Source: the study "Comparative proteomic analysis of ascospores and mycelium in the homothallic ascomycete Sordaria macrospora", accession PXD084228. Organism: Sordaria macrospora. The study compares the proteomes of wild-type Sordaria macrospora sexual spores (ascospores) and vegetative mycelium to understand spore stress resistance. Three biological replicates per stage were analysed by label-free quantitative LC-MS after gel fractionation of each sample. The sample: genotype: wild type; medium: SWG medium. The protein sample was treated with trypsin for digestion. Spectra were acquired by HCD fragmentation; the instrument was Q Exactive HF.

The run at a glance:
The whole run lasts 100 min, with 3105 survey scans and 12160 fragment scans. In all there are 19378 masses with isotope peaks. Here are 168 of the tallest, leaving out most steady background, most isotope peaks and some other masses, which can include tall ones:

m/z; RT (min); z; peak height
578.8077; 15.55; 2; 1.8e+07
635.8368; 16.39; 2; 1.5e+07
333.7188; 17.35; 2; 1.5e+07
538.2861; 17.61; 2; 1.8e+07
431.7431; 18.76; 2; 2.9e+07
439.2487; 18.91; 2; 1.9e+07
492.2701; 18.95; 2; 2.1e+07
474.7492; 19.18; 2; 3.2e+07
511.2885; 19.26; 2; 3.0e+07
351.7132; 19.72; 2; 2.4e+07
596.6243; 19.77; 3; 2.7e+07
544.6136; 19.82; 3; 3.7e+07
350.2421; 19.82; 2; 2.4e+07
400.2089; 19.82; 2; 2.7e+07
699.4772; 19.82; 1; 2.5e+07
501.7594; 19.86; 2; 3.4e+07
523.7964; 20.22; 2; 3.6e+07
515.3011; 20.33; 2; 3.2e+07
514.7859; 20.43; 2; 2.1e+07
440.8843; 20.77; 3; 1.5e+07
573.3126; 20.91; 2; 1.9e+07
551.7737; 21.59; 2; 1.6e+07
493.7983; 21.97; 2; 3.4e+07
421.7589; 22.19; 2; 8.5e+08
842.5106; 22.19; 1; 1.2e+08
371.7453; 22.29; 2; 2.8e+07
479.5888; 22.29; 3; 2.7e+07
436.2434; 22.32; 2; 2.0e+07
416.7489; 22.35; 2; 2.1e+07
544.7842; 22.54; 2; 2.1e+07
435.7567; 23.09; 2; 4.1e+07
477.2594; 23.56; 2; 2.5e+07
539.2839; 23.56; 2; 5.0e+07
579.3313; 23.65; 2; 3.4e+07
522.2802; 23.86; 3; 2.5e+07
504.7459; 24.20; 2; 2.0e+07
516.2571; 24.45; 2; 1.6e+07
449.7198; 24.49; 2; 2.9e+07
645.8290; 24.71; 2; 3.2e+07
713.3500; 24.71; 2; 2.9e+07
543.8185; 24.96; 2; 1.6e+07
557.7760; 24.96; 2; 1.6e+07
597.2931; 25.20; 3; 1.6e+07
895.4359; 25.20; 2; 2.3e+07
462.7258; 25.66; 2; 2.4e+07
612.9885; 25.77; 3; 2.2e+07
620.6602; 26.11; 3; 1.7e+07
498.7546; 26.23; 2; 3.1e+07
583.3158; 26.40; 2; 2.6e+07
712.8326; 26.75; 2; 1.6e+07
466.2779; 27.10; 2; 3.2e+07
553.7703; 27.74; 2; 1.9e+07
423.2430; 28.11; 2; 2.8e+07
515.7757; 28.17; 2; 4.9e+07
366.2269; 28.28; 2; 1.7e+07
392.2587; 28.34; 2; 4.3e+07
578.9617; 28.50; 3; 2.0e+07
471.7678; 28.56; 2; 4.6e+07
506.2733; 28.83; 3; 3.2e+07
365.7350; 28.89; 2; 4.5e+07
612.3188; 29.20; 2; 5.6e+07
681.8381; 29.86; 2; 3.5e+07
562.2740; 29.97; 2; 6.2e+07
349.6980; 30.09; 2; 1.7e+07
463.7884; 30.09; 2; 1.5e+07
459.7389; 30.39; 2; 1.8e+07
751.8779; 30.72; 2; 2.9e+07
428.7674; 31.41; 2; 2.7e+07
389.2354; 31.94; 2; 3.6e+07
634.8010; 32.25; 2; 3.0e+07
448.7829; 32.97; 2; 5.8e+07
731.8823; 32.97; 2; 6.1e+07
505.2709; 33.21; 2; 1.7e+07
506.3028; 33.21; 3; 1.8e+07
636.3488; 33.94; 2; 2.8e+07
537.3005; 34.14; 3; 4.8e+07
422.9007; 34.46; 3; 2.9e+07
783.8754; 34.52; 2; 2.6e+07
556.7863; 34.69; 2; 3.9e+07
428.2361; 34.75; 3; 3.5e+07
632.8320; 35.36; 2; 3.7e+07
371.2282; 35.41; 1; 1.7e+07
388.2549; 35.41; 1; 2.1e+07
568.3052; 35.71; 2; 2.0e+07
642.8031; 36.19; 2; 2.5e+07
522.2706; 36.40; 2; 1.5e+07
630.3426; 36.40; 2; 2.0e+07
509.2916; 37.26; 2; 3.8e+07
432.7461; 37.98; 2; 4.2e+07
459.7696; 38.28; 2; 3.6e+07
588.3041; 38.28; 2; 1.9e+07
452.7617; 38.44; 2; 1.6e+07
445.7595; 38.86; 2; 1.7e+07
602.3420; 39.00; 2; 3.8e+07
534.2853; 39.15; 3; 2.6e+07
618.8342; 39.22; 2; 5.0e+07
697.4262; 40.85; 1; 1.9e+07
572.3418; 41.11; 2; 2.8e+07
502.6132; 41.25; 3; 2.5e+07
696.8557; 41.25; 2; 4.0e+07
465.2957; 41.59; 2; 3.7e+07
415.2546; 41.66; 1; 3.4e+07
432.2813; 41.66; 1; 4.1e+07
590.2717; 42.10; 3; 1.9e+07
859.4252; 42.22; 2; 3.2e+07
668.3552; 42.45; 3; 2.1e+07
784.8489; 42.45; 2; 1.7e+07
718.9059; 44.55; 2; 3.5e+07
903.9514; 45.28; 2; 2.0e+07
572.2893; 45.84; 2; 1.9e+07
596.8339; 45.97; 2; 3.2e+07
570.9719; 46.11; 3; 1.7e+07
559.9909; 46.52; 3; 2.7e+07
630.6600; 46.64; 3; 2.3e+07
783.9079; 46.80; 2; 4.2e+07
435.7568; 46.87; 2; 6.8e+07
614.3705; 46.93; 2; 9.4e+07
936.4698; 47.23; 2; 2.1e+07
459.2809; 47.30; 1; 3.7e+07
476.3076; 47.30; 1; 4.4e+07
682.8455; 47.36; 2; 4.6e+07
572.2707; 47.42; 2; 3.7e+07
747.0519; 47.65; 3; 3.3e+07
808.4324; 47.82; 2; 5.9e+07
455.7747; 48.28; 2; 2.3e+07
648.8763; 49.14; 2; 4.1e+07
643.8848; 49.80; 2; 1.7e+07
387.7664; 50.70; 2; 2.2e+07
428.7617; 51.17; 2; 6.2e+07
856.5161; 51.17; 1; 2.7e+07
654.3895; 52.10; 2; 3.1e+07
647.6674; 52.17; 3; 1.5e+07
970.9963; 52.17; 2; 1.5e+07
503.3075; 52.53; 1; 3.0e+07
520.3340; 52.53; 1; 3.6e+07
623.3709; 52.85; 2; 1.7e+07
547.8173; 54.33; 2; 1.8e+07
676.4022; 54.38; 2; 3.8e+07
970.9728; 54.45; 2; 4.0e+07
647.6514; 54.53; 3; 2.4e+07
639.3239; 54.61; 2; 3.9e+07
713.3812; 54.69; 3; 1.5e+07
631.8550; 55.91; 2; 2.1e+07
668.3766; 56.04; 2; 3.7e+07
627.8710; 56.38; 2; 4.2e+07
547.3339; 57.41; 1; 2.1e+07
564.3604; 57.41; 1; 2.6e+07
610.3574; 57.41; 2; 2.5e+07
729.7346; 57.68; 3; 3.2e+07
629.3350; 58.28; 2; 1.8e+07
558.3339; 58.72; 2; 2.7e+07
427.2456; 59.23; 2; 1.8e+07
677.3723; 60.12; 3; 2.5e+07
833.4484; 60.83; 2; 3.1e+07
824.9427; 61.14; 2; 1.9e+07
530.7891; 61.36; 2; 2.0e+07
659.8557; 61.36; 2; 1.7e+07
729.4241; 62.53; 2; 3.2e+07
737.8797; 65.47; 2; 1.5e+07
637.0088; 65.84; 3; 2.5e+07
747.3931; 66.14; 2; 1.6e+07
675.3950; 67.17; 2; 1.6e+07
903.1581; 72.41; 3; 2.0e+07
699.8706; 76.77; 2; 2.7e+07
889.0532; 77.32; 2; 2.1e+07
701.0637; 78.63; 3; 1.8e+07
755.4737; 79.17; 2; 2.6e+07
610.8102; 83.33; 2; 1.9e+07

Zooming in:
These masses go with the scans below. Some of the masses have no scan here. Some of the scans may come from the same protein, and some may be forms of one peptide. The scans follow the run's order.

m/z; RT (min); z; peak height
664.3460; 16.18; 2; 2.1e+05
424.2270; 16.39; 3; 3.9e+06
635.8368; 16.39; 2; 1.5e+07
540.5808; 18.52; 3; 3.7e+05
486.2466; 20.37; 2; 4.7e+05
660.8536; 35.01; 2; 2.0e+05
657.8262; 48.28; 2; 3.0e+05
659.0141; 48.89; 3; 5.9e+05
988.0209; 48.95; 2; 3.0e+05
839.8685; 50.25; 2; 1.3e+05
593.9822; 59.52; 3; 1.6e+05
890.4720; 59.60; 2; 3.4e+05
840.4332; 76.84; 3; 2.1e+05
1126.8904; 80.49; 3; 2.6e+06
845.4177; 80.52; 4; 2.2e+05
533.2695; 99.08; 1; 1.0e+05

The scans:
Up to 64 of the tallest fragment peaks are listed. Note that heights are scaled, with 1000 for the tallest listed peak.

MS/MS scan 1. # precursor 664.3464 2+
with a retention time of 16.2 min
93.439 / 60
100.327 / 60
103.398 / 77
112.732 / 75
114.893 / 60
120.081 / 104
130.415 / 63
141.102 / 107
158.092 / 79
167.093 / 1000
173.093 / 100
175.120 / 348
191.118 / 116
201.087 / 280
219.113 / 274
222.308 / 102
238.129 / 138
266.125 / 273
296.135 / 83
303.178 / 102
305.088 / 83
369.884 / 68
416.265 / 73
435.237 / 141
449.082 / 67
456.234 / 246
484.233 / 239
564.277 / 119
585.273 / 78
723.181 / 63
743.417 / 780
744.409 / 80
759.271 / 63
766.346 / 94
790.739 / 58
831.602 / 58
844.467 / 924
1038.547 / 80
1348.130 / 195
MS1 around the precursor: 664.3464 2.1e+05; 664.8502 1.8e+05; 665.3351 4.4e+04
Annotated peaks: y(1) = 175.12; y(3) = 303.18; y(4) = 416.27; y(8) = 743.42; y(9) = 844.47; y(10) = 1038.55; b(2) = 219.11; b(4) = 484.23; b(5) = 585.27; y(1)-17 = 158.09; a(2) = 191.12; a(4) = 456.23; internal AH(cam)-28 = 238.13; internal AH(cam) = 266.13; internal H(cam)T = 296.14; imm. F = 120.08
Ranked matches: {"FAAH(cam)TGAQAIAGR": "probable, 90%"}

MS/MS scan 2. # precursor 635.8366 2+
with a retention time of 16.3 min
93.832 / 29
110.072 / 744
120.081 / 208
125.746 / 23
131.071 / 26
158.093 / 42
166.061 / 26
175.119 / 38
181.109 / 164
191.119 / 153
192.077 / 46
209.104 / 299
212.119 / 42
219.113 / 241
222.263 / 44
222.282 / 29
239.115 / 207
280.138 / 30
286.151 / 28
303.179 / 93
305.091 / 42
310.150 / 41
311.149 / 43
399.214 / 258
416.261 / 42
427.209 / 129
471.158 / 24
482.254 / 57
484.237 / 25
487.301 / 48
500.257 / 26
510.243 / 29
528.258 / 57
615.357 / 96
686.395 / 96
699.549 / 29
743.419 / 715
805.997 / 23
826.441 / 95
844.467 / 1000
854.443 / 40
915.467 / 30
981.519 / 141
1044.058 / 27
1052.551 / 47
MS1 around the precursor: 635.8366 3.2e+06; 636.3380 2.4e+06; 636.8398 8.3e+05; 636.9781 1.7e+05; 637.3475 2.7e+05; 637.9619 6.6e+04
Against scan 1, the neutral mass is about 57.02 Da lighter. Recurring here: that scan's b(2), y(1), y(3), y(4), y(8) and y(9). Shifted by that mass: scan 1's b(4) to 427.21, b(5) to 528.26, y(10) to 981.52.
Annotated peaks: y(1) = 175.12; y(3) = 303.18; y(4) = 416.26; y(5) = 487.30; y(6) = 615.36; y(7) = 686.40; y(8) = 743.42; y(9) = 844.47; y(10) = 981.52; y(11) = 1052.55; b(2) = 219.11; b(4) = 427.21; b(5) = 528.26; y(1)-17 = 158.09; y(3)-17 = 286.15; y(9)-18 = 826.44; y(10)-18^2+ = 482.25; b(5)-18 = 510.24; a(2) = 191.12; a(4) = 399.21; internal AH-28 = 181.11; internal AH = 209.10; internal HT = 239.12; internal AHT = 310.15; imm. H = 110.07; imm. F = 120.08
Ranked matches: {"FAAHTGAQAIAGR": "secure, 99%"}

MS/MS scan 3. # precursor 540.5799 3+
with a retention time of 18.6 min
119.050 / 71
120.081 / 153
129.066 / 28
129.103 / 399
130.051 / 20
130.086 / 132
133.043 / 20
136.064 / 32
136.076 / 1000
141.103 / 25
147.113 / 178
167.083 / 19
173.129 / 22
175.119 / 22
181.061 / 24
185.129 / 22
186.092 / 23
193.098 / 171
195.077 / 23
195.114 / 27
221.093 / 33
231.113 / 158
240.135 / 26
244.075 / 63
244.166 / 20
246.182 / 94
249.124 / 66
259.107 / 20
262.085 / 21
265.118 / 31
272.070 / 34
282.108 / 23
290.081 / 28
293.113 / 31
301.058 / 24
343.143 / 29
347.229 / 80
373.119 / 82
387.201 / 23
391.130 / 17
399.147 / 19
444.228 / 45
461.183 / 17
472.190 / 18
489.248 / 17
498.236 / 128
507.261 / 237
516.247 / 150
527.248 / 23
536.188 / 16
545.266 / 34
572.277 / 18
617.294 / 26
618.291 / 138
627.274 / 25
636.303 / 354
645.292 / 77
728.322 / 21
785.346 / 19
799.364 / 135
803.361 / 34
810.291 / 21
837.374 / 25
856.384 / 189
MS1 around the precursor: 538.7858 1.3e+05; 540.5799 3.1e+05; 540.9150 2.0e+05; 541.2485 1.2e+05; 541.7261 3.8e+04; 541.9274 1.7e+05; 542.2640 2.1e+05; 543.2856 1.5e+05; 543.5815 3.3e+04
Annotated peaks: y(1) = 147.11; y(2) = 246.18; y(3) = 347.23; y(4) = 507.26; y(5) = 636.30; y(6) = 799.36; y(7) = 856.38; y(1)-18 = 129.10; y(1)-17 = 130.09; y(4)-18 = 489.25; y(5)-18 = 618.29; b(2)-18 = 259.11; b(3)-18 = 387.20; b(4)-18 = 516.25; b(5)-18 = 645.29; b(7)-18 = 803.36; a(2) = 249.12; internal GY-28 = 193.10; internal GY = 221.09; internal C(cam)T-18 = 244.08; internal C(cam)T = 262.09; internal YE-28 = 265.12; internal EC(cam)-18 = 272.07; internal EC(cam) = 290.08; internal YE = 293.11; internal EC(cam)T-18 = 373.12; internal EC(cam)T = 391.13; imm. F = 120.08; imm. C(cam) = 133.04; imm. Y = 136.08
Ranked matches: {"EFKEETGYEC(cam)TVK": "secure, 99%"}

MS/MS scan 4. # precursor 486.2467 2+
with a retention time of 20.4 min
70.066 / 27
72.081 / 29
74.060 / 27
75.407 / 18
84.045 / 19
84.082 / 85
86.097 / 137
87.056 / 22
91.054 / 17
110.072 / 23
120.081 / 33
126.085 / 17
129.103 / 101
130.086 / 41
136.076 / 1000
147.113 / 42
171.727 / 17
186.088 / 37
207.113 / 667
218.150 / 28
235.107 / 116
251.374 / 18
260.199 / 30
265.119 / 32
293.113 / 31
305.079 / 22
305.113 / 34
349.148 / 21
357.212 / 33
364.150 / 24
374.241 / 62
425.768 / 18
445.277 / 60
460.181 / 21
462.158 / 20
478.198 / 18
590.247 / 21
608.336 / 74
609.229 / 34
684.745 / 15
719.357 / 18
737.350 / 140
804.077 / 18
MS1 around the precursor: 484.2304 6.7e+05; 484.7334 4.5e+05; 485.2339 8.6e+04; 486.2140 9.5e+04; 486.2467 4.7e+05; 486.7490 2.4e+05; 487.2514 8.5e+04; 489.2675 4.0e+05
Annotated peaks: y(1) = 147.11; y(2) = 260.20; y(3) = 374.24; y(4) = 445.28; y(5) = 608.34; b(2) = 235.11; b(3) = 364.15; y(1)-18 = 129.10; y(1)-17 = 130.09; y(3)-17 = 357.21; a(2) = 207.11; internal AN = 186.09; internal YE-28 = 265.12; internal YE = 293.11; internal YAN = 349.15; imm. E-18 = 84.05; imm. K-17 = 84.08; imm. L/I = 86.10; imm. N = 87.06; imm. Y = 136.08
Ranked matches: {"AYEYANLK": "secure, 99%"}

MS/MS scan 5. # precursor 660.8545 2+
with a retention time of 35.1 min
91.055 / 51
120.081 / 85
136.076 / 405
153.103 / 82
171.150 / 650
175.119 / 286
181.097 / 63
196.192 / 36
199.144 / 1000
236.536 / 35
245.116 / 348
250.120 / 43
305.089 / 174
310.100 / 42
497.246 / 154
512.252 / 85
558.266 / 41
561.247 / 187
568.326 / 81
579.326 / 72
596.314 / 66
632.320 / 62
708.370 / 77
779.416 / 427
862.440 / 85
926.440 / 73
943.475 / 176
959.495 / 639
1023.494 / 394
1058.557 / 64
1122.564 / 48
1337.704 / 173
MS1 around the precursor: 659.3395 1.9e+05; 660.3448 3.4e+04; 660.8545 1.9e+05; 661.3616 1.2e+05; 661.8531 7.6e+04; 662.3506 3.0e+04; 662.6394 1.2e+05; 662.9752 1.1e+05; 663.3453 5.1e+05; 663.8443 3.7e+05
Annotated peaks: y(1) = 175.12; y(4) = 579.33; y(5) = 708.37; y(7) = 926.44; y(8) = 1023.49; y(8)^2+ = 512.25; y(9) = 1122.56; b(2) = 199.14; y(7)-64 = 862.44; y(8)-64 = 959.50; a(2) = 171.15; imm. Y = 136.08
Ranked matches: {"VVVPM(ox)AELYQR": "secure, 99%"}

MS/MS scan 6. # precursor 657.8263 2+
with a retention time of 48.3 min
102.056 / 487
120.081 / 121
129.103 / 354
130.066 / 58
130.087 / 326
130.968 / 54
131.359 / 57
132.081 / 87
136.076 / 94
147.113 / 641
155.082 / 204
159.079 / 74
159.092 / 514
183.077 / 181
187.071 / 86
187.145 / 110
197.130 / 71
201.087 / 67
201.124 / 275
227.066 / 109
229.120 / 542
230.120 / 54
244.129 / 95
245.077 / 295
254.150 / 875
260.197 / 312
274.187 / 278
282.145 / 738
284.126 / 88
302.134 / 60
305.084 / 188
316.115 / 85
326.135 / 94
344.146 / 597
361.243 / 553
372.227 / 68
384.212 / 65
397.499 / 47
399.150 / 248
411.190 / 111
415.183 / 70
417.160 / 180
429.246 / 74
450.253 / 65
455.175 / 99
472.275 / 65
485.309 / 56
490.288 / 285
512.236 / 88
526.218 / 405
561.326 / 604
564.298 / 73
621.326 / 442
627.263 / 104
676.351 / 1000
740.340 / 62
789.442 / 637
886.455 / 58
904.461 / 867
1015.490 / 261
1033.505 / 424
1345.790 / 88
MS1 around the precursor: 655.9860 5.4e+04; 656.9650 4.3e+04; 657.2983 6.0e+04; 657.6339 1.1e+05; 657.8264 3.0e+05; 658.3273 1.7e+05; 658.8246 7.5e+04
Annotated peaks: y(1) = 147.11; y(2) = 260.20; y(3) = 361.24; y(4) = 490.29; y(5) = 561.33; y(6) = 676.35; y(7) = 789.44; y(8) = 904.46; y(9) = 1033.51; b(2) = 183.08; b(3) = 282.15; b(4) = 411.19; b(5) = 526.22; y(1)-18 = 129.10; y(1)-17 = 130.09; y(4)-18 = 472.28; y(8)-18 = 886.46; y(9)-18 = 1015.49; a(2) = 155.08; a(3) = 254.15; internal DA-28 = 159.08; internal DA = 187.07; internal AE = 201.09; internal VE-28 = 201.12; internal ED-18 = 227.07; internal VE = 229.12; internal ED = 245.08; internal AET-18 = 284.13; internal AET = 302.13; internal DAE = 316.12; internal VED-18 = 326.14; internal VED = 344.15; internal AVED = 415.18; internal DAET = 417.16; imm. E = 102.06
Ranked matches: {"(pyro)-QAVEDLDAETIK": "secure, 99%"}

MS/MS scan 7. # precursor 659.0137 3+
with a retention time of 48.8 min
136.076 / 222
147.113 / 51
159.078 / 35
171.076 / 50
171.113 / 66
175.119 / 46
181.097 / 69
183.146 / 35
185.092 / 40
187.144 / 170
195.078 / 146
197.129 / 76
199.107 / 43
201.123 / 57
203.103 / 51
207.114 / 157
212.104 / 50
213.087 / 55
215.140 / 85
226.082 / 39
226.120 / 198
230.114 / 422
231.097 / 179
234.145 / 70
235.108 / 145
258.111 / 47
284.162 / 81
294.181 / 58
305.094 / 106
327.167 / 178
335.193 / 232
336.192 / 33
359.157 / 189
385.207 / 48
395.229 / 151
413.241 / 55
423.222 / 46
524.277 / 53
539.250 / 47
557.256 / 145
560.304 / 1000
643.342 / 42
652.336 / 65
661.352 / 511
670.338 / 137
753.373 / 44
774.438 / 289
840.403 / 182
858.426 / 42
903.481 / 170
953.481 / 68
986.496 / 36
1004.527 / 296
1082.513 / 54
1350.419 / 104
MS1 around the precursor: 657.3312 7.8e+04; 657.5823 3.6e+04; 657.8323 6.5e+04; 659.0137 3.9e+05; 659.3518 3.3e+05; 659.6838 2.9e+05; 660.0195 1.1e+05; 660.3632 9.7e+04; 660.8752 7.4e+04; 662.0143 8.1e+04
Annotated peaks: y(1) = 147.11; y(2) = 234.15; y(3) = 335.19; y(5) = 560.30; y(6) = 661.35; y(7) = 774.44; y(8) = 903.48; y(9) = 1004.53; b(2) = 230.11; b(3) = 359.16; b(5) = 557.26; b(6) = 670.34; b(8) = 858.43; y(6)-18 = 643.34; b(2)-18 = 212.10; b(2)-17 = 213.09; b(5)-18 = 539.25; b(6)-18 = 652.34; b(7)-18 = 753.37; internal PT-28 = 171.11; internal PT-18 = 181.10; internal TI-28 = 187.14; internal TI-18 = 197.13; internal PT = 199.11; internal SI = 201.12; internal TE-28 = 203.10; internal TI = 215.14; internal PQ = 226.12; internal TE = 231.10; internal QE = 258.11; internal TPQ = 327.17; internal PTIT = 413.24
Ranked matches: {"TQEPTITSITELTPQTSK": "secure, 99%"}

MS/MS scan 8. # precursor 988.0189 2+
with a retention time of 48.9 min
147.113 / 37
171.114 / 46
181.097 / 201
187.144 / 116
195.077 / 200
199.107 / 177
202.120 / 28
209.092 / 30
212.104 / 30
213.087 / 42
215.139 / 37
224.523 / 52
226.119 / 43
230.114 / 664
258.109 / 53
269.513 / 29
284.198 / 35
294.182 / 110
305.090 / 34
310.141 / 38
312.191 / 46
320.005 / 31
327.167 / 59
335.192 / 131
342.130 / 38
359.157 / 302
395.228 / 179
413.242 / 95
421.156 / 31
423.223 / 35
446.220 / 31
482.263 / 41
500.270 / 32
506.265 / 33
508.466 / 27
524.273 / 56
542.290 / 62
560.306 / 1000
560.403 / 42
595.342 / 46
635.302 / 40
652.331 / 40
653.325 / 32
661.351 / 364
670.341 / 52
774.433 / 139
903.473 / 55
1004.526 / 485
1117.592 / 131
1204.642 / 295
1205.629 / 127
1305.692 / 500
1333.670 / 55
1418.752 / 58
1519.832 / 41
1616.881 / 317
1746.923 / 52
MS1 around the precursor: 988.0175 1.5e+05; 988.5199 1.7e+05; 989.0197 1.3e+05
The same neutral mass as scan 7, at another charge and at about the same time. Recurring here: that scan's b(6), y(1), y(3), y(5), y(6), y(7), y(8) and y(9).
Annotated peaks: y(1) = 147.11; y(3) = 335.19; y(5) = 560.31; y(6) = 661.35; y(7) = 774.43; y(8) = 903.47; y(9) = 1004.53; y(11) = 1204.64; y(12) = 1305.69; y(14) = 1519.83; y(15) = 1616.88; b(2) = 230.11; b(3) = 359.16; b(6) = 670.34; y(4)-17 = 446.22; y(5)-18 = 542.29; b(2)-18 = 212.10; b(2)-17 = 213.09; b(3)-17 = 342.13; b(6)-18 = 652.33; a(2) = 202.12; internal PT-28 = 171.11; internal PT-18 = 181.10; internal TI-28 = 187.14; internal PT = 199.11; internal TI = 215.14; internal PQ = 226.12; internal QE = 258.11; internal PTI-18 = 294.18; internal PTI = 312.19; internal TPQ = 327.17; internal PTIT = 413.24; internal PTITS = 500.27
Ranked matches: {"TQEPTITSITELTPQTSK": "secure, 99%"}

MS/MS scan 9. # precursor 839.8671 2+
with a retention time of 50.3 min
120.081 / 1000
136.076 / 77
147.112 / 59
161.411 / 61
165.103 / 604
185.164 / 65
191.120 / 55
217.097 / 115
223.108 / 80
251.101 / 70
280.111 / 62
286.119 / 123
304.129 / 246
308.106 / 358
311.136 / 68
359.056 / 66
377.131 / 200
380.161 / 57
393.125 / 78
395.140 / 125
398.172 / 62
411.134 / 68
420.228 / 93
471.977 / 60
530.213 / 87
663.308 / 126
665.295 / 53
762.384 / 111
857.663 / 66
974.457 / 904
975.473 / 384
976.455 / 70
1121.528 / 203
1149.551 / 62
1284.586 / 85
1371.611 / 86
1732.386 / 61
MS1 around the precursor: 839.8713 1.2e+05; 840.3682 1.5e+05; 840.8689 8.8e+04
Annotated peaks: y(1) = 147.11; y(3) = 420.23; y(5) = 663.31; y(6) = 762.38; y(8) = 974.46; y(9) = 1121.53; y(10) = 1284.59; y(11) = 1371.61; b(2) = 308.11; b(3) = 395.14; b(3)-18 = 377.13; a(2) = 280.11; internal SY-28 = 223.11; internal SY = 251.10; internal YF = 311.14; internal SYF-18 = 380.16; internal C(cam)SY-18 = 393.13; internal SYF = 398.17; internal C(cam)SY = 411.13; imm. F = 120.08; imm. Y = 136.08
Ranked matches: {"FC(cam)SYFPDVNEC(cam)IK": "secure, 99%"}

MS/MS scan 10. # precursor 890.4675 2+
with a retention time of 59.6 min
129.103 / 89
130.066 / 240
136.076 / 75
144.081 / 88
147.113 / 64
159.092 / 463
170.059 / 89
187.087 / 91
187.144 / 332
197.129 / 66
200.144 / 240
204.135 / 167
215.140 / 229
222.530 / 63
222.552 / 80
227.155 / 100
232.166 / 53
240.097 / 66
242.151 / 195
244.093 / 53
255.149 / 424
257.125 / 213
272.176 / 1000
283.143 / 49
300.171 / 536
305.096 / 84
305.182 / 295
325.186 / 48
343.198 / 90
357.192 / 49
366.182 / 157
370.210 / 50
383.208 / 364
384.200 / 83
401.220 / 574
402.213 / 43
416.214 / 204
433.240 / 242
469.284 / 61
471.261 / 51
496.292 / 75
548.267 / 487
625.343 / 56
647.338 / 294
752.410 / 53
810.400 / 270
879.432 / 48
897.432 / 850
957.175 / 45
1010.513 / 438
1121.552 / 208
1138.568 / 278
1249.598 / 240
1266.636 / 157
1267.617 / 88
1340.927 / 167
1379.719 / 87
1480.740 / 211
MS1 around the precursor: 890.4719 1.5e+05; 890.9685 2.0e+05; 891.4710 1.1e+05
Annotated peaks: y(1) = 147.11; y(2) = 204.14; y(3) = 305.18; y(4) = 433.24; y(5) = 548.27; y(6) = 647.34; y(7) = 810.40; y(8) = 897.43; y(9) = 1010.51; y(10) = 1138.57; y(11) = 1266.64; y(12) = 1379.72; b(2) = 300.17; b(3) = 401.22; y(1)-18 = 129.10; y(4)-17 = 416.21; y(10)-17 = 1121.55; y(11)-17 = 1249.60; b(3)-18 = 383.21; b(4)-18 = 496.29; b(6)-18 = 752.41; a(2) = 272.18; internal LT-28 = 187.14; internal LT-18 = 197.13; internal LT = 215.14; internal LQ = 242.15; internal DQ = 244.09; internal QQ = 257.13; internal TLQ-18 = 325.19; internal TLQ = 343.20; internal LQQ = 370.21; imm. Y = 136.08; imm. W = 159.09
Ranked matches: {"WLTLQQISYVDQTGK": "secure, 99%"}

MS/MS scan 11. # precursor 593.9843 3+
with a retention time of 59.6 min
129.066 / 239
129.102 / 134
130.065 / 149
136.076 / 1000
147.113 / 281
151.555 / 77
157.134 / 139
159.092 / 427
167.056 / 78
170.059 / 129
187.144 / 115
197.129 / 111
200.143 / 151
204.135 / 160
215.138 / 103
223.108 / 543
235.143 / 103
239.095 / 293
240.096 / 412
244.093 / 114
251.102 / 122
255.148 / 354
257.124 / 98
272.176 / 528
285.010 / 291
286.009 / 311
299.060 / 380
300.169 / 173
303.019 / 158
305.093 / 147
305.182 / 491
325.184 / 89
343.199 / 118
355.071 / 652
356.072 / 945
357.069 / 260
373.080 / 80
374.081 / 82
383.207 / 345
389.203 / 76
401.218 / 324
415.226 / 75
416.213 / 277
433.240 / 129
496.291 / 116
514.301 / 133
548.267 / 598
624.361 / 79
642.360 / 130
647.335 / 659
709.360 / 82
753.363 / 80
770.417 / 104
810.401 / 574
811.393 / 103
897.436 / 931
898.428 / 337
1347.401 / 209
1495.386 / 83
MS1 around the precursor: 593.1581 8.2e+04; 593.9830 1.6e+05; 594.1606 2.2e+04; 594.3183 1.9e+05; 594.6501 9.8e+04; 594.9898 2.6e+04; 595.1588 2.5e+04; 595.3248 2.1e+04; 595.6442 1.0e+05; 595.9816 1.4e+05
Same neutral mass as scan 10, in a different charge state and at about the same time. Recurring here: scan 10's y(1), y(2), y(3), y(4), y(5), y(6), y(7) and y(8).
Annotated peaks: y(1) = 147.11; y(2) = 204.14; y(3) = 305.18; y(4) = 433.24; y(5) = 548.27; y(6) = 647.34; y(7) = 810.40; y(8) = 897.44; b(2) = 300.17; b(3) = 401.22; b(4) = 514.30; b(5) = 642.36; b(6) = 770.42; y(1)-18 = 129.10; y(4)-18 = 415.23; y(4)-17 = 416.21; b(3)-18 = 383.21; b(4)-18 = 496.29; a(2) = 272.18; internal LT-28 = 187.14; internal LT-18 = 197.13; internal LT = 215.14; internal SY-28 = 223.11; internal DQ = 244.09; internal SY = 251.10; internal QQ = 257.12; internal TLQ-18 = 325.18; internal TLQ = 343.20; imm. Y = 136.08; imm. W = 159.09
Ranked matches: {"WLTLQQISYVDQTGK": "secure, 99%"}

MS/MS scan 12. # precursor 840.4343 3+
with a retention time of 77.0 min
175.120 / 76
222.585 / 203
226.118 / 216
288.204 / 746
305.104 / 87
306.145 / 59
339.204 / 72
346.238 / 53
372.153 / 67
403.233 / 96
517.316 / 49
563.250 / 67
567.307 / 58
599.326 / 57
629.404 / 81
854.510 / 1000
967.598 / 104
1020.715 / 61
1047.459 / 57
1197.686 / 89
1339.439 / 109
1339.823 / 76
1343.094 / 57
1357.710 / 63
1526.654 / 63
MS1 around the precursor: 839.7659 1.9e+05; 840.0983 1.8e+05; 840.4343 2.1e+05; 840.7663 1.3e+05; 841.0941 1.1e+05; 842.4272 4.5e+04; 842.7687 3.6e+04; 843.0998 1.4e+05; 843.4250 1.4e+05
Annotated peaks: y(1) = 175.12; y(2) = 288.20; y(3) = 403.23; y(5) = 629.40; y(7) = 854.51; y(8) = 967.60; y(10) = 1197.69; y(11) = 1357.71; b(3) = 306.15; b(5) = 563.25; internal PQ = 226.12; internal LPQ = 339.20; internal NEQ = 372.15
Ranked matches: {"AAYEQLNEQLC(cam)TELPQLIDLR via the M+2 peak": "secure, 98%"}

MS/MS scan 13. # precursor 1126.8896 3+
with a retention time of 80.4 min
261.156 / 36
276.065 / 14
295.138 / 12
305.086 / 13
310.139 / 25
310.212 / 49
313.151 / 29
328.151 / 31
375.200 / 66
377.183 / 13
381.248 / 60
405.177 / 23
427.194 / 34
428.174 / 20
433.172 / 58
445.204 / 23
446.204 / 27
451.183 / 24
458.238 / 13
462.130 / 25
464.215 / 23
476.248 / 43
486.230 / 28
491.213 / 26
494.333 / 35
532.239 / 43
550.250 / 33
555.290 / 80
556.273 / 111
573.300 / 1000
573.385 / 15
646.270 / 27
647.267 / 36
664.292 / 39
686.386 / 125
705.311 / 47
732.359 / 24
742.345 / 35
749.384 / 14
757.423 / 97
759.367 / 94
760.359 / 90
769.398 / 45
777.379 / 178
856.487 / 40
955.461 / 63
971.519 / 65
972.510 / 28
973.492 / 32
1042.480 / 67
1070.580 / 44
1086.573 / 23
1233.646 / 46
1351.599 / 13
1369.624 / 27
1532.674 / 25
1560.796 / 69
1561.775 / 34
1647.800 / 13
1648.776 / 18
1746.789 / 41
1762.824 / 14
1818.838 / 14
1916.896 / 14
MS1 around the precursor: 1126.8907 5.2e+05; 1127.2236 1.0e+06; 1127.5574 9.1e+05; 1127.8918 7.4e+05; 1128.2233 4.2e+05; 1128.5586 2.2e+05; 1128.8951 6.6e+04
Annotated peaks: y(2) = 261.16; y(3) = 375.20; y(4) = 476.25; y(5) = 573.30; y(6) = 686.39; y(7) = 757.42; y(8) = 856.49; y(9) = 971.52; y(10) = 1070.58; y(11) = 1233.65; y(13)^2+ = 732.36; y(14) = 1560.80; y(15) = 1647.80; y(16) = 1762.82; b(4) = 451.18; b(5) = 550.25; b(6) = 664.29; b(7) = 777.38; b(9) = 973.49; b(10) = 1086.57; b(17) = 1818.84; y(4)-18 = 458.24; y(5)-18 = 555.29; y(5)-17 = 556.27; b(4)-18 = 433.17; b(5)-18 = 532.24; b(6)-17 = 647.27; b(7)-18 = 759.37; b(7)-17 = 760.36; a(7) = 749.38; internal C(cam)D = 276.07; internal PTN-18 = 295.14; internal PTE-18 = 310.14; internal IPV = 310.21; internal PTN = 313.15; internal PTE = 328.15; internal YVN = 377.18; internal PVIA = 381.25; internal PTNN = 427.19; internal C(cam)DAD = 462.13; internal SYVN = 464.22; internal PTEY = 491.21; internal PVIAL = 494.33; internal PTEYVD = 705.31
Ranked matches: {"EASYVNIPVIALC(cam)DADSPTEYVDVAIPTNNK": "secure, 99%"}

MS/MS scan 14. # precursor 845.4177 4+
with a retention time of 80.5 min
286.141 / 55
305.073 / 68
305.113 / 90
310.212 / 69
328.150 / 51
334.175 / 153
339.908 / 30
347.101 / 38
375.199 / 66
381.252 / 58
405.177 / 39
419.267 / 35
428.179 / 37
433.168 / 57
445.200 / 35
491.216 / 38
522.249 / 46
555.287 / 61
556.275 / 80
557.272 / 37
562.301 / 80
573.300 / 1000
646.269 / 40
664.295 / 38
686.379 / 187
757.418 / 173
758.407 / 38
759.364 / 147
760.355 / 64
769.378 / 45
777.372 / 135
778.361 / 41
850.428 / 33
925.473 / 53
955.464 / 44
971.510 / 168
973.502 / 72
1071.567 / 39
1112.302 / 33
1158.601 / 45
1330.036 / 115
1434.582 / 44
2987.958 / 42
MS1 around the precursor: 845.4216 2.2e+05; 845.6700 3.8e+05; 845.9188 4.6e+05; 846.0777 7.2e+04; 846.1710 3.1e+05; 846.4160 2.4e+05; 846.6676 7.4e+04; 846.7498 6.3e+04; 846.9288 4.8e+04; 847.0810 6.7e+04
Same neutral mass as scan 13, at another charge and at about the same time. Shared peaks include that scan's b(6), b(7), b(9), y(3), y(5), y(6), y(7) and y(9).
Annotated peaks: y(3) = 375.20; y(5) = 573.30; y(6) = 686.38; y(7) = 757.42; y(9) = 971.51; b(6) = 664.30; b(7) = 777.37; b(9) = 973.50; y(5)-18 = 555.29; y(5)-17 = 556.28; b(4)-18 = 433.17; b(7)-18 = 759.36; b(7)-17 = 760.36; internal SPT = 286.14; internal IPV = 310.21; internal PTE = 328.15; internal C(cam)DA = 347.10; internal PVIA = 381.25; internal PTEY = 491.22
Ranked matches: {"EASYVNIPVIALC(cam)DADSPTEYVDVAIPTNNK": "probable, 90%"}

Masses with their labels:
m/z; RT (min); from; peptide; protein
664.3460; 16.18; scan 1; FAAH(cam)TGAQAIAGR; RPS0
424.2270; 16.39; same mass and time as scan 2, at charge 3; FAAHTGAQAIAGR; RPS0
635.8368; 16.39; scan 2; FAAHTGAQAIAGR; RPS0
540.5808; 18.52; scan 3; EFKEETGYEC(cam)TVK; Nudix hydrolase domain-containing protein (A0A8S8ZEF6)
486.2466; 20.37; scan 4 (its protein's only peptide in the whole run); AYEYANLK; MOB2 protein (A0A8S8ZV09) (rests on one peptide)
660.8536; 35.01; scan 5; VVVPM(ox)AELYQR; Nudix hydrolase domain-containing protein (A0A8S8ZEF6)
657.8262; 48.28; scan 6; (pyro)-QAVEDLDAETIK; BAR domain-containing protein (A0A8S9A0L1)
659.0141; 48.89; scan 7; TQEPTITSITELTPQTSK; Nudix hydrolase domain-containing protein (A0A8S8ZEF6)
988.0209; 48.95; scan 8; TQEPTITSITELTPQTSK; Nudix hydrolase domain-containing protein (A0A8S8ZEF6)
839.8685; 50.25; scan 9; FC(cam)SYFPDVNEC(cam)IK; BAR domain-containing protein (A0A8S9A0L1)
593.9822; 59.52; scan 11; WLTLQQISYVDQTGK; Nudix hydrolase domain-containing protein (A0A8S8ZEF6)
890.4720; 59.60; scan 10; WLTLQQISYVDQTGK; Nudix hydrolase domain-containing protein (A0A8S8ZEF6)
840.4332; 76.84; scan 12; AAYEQLNEQLC(cam)TELPQLIDLR via the M+2 peak; BAR domain-containing protein (A0A8S9A0L1)
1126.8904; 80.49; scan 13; EASYVNIPVIALC(cam)DADSPTEYVDVAIPTNNK; RPS0
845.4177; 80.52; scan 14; EASYVNIPVIALC(cam)DADSPTEYVDVAIPTNNK; RPS0
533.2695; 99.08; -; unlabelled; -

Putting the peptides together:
- Scans 1, 2, 13 and 14: 2 peptides of Small ribosomal subunit protein uS2 (RPS0, A0A8S8ZKC6). These scans cover residues 92-104 and 138-168 of its 290 residues.
- Scans 3, 5, 7, 8, 10 and 11: 4 peptides of Nudix hydrolase domain-containing protein (SMACR_08825, A0A8S8ZEF6). These scans cover residues 68-100, 177-189 and 238-248 of its 286 residues.
- Scans 6, 9 and 12: 3 peptides of BAR domain-containing protein (SMACR_03144, A0A8S9A0L1). These scans cover residues 93-104, 121-133 and 175-195 of its 261 residues.